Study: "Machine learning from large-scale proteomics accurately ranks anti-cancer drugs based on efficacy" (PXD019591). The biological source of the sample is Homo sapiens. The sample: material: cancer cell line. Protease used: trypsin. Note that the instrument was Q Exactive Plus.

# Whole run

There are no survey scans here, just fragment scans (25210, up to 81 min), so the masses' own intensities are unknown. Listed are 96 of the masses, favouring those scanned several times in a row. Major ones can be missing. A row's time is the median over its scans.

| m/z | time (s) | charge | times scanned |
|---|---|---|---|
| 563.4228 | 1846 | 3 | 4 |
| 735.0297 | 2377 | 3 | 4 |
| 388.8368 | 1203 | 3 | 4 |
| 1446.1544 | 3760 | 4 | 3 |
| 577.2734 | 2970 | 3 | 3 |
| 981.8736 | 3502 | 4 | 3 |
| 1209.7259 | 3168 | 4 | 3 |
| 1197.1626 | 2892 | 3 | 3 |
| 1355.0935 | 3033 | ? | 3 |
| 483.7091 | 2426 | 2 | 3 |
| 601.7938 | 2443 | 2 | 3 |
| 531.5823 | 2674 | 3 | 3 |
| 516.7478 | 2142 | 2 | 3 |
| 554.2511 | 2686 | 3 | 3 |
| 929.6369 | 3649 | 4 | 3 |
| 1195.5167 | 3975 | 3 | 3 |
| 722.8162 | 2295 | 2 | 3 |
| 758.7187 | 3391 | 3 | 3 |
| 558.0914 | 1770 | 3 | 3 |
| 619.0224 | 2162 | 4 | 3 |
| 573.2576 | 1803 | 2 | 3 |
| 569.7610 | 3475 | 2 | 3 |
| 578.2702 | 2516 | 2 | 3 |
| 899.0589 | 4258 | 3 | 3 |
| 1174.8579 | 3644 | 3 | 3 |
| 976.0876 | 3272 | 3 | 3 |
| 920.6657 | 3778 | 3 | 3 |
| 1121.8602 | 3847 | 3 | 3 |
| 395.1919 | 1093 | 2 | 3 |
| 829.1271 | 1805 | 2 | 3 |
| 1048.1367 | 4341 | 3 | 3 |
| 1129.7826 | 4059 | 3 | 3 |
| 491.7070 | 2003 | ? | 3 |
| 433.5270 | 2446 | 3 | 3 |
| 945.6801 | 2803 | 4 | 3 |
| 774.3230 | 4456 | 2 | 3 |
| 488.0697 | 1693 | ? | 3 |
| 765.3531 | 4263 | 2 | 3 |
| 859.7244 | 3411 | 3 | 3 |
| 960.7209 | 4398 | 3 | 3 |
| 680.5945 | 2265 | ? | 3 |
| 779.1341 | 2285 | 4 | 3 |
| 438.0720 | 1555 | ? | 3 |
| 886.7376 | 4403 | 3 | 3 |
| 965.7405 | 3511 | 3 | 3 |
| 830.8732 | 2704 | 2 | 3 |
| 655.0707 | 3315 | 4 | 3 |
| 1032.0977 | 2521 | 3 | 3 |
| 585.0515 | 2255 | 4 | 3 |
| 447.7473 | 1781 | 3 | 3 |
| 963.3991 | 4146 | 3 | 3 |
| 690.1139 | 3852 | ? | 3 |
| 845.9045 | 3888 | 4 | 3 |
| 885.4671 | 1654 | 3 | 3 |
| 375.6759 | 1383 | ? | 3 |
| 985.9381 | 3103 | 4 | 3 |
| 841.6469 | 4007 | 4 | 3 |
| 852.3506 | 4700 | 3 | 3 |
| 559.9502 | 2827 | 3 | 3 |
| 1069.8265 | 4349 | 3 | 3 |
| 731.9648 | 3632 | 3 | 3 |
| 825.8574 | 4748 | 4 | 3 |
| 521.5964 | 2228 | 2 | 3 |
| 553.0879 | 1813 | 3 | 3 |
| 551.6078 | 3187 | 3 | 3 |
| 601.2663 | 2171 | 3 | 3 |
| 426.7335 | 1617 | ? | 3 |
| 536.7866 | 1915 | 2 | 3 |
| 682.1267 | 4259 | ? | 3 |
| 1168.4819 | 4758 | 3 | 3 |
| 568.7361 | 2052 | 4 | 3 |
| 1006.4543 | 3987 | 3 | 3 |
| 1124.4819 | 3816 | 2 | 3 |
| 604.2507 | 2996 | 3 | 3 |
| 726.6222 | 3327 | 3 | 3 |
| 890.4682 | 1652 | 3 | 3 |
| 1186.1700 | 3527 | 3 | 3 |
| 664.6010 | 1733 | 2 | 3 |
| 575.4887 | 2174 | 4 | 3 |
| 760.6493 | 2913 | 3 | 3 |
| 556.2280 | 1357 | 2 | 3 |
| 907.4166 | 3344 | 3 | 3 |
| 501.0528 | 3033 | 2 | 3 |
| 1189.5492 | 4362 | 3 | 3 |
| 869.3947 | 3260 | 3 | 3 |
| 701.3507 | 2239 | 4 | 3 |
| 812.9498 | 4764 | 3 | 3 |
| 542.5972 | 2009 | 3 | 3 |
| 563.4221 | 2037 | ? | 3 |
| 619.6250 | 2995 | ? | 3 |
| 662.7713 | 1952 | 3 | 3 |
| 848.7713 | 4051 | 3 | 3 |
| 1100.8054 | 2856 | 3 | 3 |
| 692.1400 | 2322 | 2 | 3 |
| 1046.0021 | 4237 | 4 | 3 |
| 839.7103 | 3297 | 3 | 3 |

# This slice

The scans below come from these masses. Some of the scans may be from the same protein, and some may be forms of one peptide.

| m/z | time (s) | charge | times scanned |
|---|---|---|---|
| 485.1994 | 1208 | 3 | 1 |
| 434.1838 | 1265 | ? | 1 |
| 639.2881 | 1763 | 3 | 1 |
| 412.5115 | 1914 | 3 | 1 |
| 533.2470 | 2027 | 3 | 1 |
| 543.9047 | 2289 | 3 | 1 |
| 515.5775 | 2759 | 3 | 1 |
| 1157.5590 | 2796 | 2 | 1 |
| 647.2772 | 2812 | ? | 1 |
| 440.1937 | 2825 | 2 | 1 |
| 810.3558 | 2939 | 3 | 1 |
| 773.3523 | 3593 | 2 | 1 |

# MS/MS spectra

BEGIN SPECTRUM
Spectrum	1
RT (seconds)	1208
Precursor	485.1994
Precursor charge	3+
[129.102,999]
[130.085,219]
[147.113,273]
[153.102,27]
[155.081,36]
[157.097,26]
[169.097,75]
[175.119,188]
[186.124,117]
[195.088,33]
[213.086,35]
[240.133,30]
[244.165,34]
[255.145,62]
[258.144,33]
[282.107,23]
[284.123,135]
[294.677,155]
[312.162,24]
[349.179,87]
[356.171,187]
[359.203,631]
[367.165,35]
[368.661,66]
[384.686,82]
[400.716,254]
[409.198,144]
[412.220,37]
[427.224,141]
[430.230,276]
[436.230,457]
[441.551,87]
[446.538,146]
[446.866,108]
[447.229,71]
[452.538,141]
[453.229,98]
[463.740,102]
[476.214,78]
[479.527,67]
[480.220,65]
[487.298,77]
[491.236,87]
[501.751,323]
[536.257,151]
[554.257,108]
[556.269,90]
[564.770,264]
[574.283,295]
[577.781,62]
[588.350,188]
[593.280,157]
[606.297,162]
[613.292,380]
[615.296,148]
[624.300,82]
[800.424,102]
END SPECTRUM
Best match: KGS(ph)MSN(deam)GHGSPGEK
Conf.: 75%
Close rivals: KGSMS(ph)NGHGSPGEK picked at isotope +1 (10%)
Peaks accounted for, taking the likeliest candidate:
mz,ion
147.11,y1
430.23,y4
574.28,y6
356.17,y7^2
384.69,y8^2
186.12,b2
129.10,y1-H2O
130.09,y1-NH3
258.14,y2-H2O
412.22,y4-H2O
556.27,y6-H2O
169.10,b2-NH3
255.15,b3-H3PO4
452.54,precursor-H3PO4^3
479.53,precursor-NH3^3
284.12,internal PGE

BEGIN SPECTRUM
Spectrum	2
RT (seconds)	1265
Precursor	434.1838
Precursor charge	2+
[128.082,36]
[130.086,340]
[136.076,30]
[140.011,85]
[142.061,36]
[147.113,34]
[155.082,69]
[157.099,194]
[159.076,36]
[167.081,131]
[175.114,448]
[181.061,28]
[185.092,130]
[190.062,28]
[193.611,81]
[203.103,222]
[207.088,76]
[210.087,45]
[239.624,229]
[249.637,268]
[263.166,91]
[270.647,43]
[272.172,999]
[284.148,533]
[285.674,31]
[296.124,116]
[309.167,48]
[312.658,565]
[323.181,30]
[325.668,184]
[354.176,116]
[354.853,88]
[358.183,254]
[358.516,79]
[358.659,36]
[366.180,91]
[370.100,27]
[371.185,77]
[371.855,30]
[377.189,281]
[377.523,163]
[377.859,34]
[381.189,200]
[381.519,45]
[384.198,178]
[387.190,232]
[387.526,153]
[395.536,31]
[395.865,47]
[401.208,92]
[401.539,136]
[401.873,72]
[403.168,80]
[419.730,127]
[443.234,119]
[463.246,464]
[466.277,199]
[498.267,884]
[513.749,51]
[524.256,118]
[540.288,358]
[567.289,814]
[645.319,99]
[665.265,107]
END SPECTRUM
Best match: TTS(ph)PEPR
Conf.: 95%
Peaks accounted for:
mz,ion
272.17,y2
498.27,y4
249.64,y4^2
665.27,y5
203.10,b2
370.10,b3
567.29,y5-H3PO4
284.15,y5-H3PO4^2
185.09,b2-H2O

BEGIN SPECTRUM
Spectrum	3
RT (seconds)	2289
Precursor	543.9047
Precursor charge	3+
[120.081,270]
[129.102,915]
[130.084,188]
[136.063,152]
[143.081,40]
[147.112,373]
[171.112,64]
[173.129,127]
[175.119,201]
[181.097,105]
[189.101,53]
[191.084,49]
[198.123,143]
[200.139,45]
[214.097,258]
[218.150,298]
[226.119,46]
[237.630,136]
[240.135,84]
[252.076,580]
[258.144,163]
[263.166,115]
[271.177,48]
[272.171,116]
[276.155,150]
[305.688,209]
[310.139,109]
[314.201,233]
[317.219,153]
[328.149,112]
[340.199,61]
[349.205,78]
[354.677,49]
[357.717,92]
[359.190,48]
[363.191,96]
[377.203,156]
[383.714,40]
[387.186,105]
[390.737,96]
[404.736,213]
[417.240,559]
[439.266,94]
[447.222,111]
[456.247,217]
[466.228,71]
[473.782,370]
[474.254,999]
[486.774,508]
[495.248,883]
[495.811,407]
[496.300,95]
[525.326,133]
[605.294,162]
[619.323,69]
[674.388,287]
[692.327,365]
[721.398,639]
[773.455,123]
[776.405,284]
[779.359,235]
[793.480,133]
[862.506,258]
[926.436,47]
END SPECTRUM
Best match: KKT(ph)VS(ph)FSSMPTEK
Conf.: 95%
Peaks accounted for:
mz,ion
147.11,y1
276.16,y2
377.20,y3
474.25,y4
237.63,y4^2
605.29,y5
692.33,y6
779.36,y7
129.10,b2^2
130.08,y1-NH3
258.14,y2-H2O
359.19,y3-H2O
456.25,y4-H2O
310.14,internal PTE-H2O
328.15,internal PTE
120.08,imm F

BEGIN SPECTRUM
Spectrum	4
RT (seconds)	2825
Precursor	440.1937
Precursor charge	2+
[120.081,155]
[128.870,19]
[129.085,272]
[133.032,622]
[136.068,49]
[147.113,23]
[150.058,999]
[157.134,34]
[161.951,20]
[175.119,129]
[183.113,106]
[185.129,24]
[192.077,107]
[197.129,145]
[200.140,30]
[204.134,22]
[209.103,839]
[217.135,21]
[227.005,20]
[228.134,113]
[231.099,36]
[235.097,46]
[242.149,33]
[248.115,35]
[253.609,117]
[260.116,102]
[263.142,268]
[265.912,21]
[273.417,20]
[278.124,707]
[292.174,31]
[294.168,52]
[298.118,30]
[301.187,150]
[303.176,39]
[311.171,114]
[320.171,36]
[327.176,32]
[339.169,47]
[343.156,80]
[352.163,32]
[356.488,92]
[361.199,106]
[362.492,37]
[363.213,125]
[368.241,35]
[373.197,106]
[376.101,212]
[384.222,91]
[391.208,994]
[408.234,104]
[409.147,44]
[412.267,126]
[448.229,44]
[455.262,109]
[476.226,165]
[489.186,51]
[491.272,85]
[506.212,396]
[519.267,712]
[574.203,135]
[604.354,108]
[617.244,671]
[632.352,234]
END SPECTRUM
Best match: AHS(ph)IQIM
Conf.: 98%
Peaks accounted for:
mz,ion
150.06,y1
263.14,y2
209.10,b2
376.10,b3
489.19,b4
617.24,b5
278.12,b3-H3PO4
519.27,b5-H3PO4
632.35,b6-H3PO4
242.15,internal IQ
409.15,internal S(ph)IQ

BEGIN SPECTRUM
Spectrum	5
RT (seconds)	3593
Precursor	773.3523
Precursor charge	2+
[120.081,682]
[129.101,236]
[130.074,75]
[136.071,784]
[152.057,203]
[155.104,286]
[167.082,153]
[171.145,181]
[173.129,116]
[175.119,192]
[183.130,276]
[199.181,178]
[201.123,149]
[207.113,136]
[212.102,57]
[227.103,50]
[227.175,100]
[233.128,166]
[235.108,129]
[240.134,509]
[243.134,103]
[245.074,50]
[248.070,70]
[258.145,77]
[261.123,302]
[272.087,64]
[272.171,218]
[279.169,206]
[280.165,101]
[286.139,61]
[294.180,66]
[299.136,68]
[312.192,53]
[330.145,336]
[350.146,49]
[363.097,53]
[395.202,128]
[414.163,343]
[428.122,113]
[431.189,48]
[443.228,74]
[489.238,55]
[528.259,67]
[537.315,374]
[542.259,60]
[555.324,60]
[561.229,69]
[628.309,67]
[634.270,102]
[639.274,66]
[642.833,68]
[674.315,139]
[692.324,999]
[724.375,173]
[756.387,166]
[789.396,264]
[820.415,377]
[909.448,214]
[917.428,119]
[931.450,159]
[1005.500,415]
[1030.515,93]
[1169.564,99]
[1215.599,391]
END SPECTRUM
Best match: YPS(ph)LGQKPGGSDFL
Conf.: 99%
Peaks accounted for:
mz,ion
279.17,y2
692.32,y7
820.42,y8
1005.50,y10
261.12,b2
428.12,b3
634.27,b12^2
674.32,y7-H2O
931.45,y9-NH3
642.83,y13-H3PO4^2
330.15,b3-H3PO4
443.23,b4-H3PO4
628.31,b6-H3PO4
1169.56,b12-H3PO4
233.13,a2
212.10,internal PGG
299.14,internal PGGS
414.16,internal PGGSD
561.23,internal PGGSDF
120.08,imm F

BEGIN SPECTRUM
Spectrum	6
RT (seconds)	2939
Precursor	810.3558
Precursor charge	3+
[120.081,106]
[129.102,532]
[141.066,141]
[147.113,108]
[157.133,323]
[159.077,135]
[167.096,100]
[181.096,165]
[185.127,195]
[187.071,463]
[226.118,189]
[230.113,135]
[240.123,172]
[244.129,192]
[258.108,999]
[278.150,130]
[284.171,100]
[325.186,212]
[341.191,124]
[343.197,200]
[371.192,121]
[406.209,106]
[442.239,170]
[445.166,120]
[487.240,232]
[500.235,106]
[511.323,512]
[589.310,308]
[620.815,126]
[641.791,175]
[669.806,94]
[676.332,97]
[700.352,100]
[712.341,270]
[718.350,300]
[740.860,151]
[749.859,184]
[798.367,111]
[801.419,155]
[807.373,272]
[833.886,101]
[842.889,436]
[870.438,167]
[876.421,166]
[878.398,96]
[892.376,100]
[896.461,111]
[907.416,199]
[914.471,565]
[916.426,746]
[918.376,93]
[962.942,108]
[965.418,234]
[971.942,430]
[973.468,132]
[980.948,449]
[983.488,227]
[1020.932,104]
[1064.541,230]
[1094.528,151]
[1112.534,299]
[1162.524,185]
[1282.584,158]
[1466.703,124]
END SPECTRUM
Best match: ADALEFADEEKES(ph)PVEFTGHK
Conf.: 99%
Peaks accounted for:
mz,ion
147.11,y1
284.17,y2
341.19,y3
442.24,y4
589.31,y5
914.47,y8
669.81,y11^2
965.42,y16^2
187.07,b2
258.11,b3
371.19,b4
500.24,b5
129.10,y1-H2O
896.46,y8-H2O
983.49,y9-H3PO4
1112.53,y10-H3PO4
620.82,y11-H3PO4^2
749.86,y13-H3PO4^2
842.89,y15-H3PO4^2
916.43,y16-H3PO4^2
980.95,y17-H3PO4^2
1020.93,y17-H2O^2
807.37,b15-H3PO4^2
159.08,a2
230.11,a3
343.20,a4
157.13,internal AL-CO
185.13,internal AL
120.08,imm F

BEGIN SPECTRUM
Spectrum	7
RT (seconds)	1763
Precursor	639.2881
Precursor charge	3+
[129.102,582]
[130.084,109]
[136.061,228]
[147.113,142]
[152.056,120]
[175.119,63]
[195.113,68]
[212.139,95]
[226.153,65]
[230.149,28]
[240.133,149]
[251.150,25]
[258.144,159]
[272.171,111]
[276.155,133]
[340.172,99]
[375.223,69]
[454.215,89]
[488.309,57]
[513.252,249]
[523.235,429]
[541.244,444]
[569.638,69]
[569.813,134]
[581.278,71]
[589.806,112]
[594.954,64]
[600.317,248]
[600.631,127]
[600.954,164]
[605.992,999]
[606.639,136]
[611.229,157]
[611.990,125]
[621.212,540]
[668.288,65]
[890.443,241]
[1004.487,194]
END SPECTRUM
Best match: KTS(ph)EEEKNGSEELVEK
Conf.: 75%
Close rivals: KT(ph)SEEEKNGSEELVEK (15%)
The doubt is over which residue is modified.
Peaks accounted for, taking the likeliest candidate:
mz,ion
147.11,y1
276.16,y2
375.22,y3
488.31,y4
890.44,y8
1004.49,y9
230.15,b2
129.10,y1-H2O
130.08,y1-NH3
258.14,y2-H2O
600.32,y5-NH3
212.14,b2-H2O

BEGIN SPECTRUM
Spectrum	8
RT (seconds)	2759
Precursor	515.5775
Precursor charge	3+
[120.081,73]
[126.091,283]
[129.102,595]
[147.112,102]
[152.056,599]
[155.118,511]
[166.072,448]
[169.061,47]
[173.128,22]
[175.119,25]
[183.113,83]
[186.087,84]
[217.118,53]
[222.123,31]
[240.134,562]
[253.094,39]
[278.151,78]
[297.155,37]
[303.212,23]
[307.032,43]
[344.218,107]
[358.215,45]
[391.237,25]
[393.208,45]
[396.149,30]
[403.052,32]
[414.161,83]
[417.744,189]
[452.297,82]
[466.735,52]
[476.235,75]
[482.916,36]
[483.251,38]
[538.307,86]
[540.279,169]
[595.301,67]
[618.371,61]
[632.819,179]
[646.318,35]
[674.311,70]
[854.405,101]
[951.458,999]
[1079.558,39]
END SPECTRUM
Best match: S(ph)LGQKPGGSDFLMK
Conf.: 99%
Peaks accounted for:
mz,ion
147.11,y1
278.15,y2
391.24,y3
538.31,y4
854.41,y8
951.46,y9
476.24,y9^2
1079.56,y10
540.28,y10^2
632.82,y12^2
129.10,y1-H2O
595.30,y11-H2O^2
183.11,b2-H3PO4
240.13,b3-H3PO4
253.09,a2
482.92,precursor-H3PO4^3
186.09,internal GQ
414.16,internal PGGSD
120.08,imm F
483.25,precursor-H3PO4^3 M+1

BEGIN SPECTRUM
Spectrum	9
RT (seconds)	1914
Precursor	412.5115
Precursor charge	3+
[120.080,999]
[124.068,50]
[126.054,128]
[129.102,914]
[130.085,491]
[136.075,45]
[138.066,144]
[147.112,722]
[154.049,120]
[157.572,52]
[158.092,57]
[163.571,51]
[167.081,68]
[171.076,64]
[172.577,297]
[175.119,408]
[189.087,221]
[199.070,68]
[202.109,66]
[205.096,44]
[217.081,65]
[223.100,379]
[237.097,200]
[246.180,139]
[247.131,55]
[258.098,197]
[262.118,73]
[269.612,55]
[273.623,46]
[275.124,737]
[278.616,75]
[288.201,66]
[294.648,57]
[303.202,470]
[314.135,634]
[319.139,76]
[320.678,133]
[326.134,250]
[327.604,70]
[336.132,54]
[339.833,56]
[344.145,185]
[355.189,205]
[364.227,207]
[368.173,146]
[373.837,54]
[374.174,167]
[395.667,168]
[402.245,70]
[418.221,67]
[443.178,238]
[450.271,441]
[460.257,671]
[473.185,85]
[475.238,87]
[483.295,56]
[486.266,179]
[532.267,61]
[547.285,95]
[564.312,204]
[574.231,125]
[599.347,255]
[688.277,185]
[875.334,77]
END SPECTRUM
Best match: HHS(ph)ETNFGVK
Conf.: 99%
Peaks accounted for:
mz,ion
147.11,y1
246.18,y2
303.20,y3
450.27,y4
564.31,y5
275.12,b2
138.07,b2^2
129.10,y1-H2O
130.09,y1-NH3
547.29,y5-NH3
344.15,b3-H3PO4
172.58,b3-H3PO4^2
473.19,b4-H3PO4
237.10,b4-H3PO4^2
574.23,b5-H3PO4
327.60,b5-H2O^2
688.28,b6-H3PO4
247.13,a2
205.10,internal FG
262.12,internal NF
319.14,internal NFG
120.08,imm F

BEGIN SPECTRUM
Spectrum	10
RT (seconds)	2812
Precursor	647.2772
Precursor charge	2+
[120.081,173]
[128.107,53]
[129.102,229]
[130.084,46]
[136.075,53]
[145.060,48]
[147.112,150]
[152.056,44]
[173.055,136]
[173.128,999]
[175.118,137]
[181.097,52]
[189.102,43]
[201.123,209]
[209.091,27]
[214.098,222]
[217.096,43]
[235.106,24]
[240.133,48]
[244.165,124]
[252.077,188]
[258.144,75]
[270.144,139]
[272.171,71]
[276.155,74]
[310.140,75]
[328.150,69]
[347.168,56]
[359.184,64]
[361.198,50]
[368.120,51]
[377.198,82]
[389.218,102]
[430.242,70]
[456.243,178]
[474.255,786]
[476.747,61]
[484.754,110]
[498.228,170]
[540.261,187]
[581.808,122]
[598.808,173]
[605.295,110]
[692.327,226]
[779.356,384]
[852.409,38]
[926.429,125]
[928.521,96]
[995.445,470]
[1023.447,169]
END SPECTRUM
Against scan 3, the neutral mass is about 336.15 Da lighter. Shared peaks include that scan's y1, y2, y3, y4, y5, y6 and y7.
Best match: TVS(ph)FSSMPTEK
Conf.: 99%
Peaks accounted for:
mz,ion
147.11,y1
276.16,y2
377.20,y3
474.26,y4
605.30,y5
692.33,y6
779.36,y7
926.43,y8
201.12,b2
368.12,b3
129.10,y1-H2O
130.08,y1-NH3
258.14,y2-H2O
456.24,y4-H2O
995.45,y9-H3PO4
498.23,y9-H3PO4^2
270.14,b3-H3PO4
173.13,a2
217.10,internal FS-H2O
235.11,internal FS
310.14,internal PTE-H2O
328.15,internal PTE
120.08,imm F

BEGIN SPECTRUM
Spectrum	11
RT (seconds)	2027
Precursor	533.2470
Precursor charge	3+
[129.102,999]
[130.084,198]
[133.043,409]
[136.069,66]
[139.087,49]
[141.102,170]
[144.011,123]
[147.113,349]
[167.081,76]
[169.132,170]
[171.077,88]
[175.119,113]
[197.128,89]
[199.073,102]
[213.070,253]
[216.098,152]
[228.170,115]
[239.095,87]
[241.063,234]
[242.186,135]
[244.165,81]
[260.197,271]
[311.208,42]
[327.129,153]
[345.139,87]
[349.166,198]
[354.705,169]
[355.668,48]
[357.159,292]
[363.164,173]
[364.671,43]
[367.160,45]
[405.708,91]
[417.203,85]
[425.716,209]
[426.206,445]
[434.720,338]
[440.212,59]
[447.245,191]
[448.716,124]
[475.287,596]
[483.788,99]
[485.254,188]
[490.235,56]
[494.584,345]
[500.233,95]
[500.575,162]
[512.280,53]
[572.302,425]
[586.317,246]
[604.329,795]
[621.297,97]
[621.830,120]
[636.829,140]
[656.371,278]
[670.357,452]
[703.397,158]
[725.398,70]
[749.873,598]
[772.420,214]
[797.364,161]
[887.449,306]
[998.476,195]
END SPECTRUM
Best match: C(cam)PVKQDS(ph)VESQLK
Conf.: 99%
Peaks accounted for:
mz,ion
147.11,y1
260.20,y2
475.29,y4
604.33,y5
703.40,y6
621.30,y10^2
357.16,b3
485.25,b4
364.67,b6^2
129.10,y1-H2O
130.08,y1-NH3
242.19,y2-H2O
586.32,y5-H2O
772.42,y7-H3PO4
887.45,y8-H3PO4
572.30,y10-H3PO4^2
355.67,b6-H2O^2
797.36,b7-H3PO4
448.72,b8-H3PO4^2
133.04,a1
169.13,internal PV-CO
197.13,internal PV
216.10,internal SQ
228.17,internal VK
327.13,internal ESQ-H2O
345.14,internal ESQ

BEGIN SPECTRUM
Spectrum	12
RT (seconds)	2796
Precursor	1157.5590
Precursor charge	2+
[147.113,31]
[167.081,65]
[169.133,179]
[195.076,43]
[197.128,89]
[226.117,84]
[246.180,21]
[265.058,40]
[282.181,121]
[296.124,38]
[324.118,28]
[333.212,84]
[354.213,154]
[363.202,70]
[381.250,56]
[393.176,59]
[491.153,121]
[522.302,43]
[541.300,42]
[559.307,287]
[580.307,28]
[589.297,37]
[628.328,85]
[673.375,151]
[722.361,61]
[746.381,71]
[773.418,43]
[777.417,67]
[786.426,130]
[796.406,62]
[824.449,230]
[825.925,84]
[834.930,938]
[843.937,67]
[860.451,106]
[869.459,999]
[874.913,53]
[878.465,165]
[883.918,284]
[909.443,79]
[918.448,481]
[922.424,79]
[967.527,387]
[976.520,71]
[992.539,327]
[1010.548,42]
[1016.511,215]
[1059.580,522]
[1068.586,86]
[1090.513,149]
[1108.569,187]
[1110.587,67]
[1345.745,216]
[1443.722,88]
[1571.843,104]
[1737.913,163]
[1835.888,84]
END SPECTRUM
Best match: LAPVPS(ph)PEPQKPAPVS(ph)PESVK
Conf.: 99%
Peaks accounted for:
mz,ion
147.11,y1
246.18,y2
333.21,y3
559.31,y5
922.42,y8
1090.51,y10
1443.72,y13
722.36,y13^2
282.18,b3
381.25,b4
541.30,y5-H2O
628.33,y6-H3PO4
824.45,y8-H3PO4
992.54,y10-H3PO4
1345.75,y13-H3PO4
673.38,y13-H3PO4^2
1571.84,y15-H3PO4
786.43,y15-H3PO4^2
1835.89,y17-H3PO4
918.45,y17-H3PO4^2
1016.51,y19-H3PO4^2
773.42,b8-H3PO4
1108.57,precursor-H3PO4^2
354.21,internal PQK
491.15,internal PS(ph)PE
522.30,internal PQKPA
580.31,internal PEPQK

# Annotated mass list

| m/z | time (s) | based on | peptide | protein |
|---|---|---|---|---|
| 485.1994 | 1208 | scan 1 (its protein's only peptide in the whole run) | KGS(ph)MSN(deam)GHGSPGEK (modification uncertain) | NAB2 (rests on one peptide) |
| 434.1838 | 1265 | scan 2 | TTS(ph)PEPR | CHAMP1 |
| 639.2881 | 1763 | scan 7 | KTS(ph)EEEKNGSEELVEK (site uncertain) | ILKAP |
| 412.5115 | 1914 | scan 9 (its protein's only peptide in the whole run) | HHS(ph)ETNFGVK | NHSL2 (rests on one peptide) |
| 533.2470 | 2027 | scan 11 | C(cam)PVKQDS(ph)VESQLK | EEIG2 |
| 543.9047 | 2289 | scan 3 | KKT(ph)VS(ph)FSSMPTEK | PLCL2 |
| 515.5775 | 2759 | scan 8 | S(ph)LGQKPGGSDFLMK | ENSA |
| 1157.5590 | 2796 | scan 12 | LAPVPS(ph)PEPQKPAPVS(ph)PESVK | CHAMP1 |
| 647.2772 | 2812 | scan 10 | TVS(ph)FSSMPTEK | PLCL2 |
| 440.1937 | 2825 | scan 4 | AHS(ph)IQIM | RPL18A |
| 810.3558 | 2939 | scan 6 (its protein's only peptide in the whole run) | ADALEFADEEKES(ph)PVEFTGHK | NOL9 (rests on one peptide) |
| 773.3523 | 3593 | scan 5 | YPS(ph)LGQKPGGSDFL | ENSA |

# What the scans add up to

- Scans 2 and 12: 2 peptides of Chromosome alignment-maintaining phosphoprotein 1 (CHAMP1, Q96JM3). These scans cover residues 199-219 and 273-279 of its 812 residues.
- Scans 3 and 10: 2 peptides of Inactive phospholipase C-like protein 2 (PLCL2, Q9UPR0). These scans cover residues 119-131 of its 1127 residues.
- Scans 5 and 8: 2 peptides of Alpha-endosulfine (ENSA, O43768). These scans cover residues 41-56 of its 121 residues.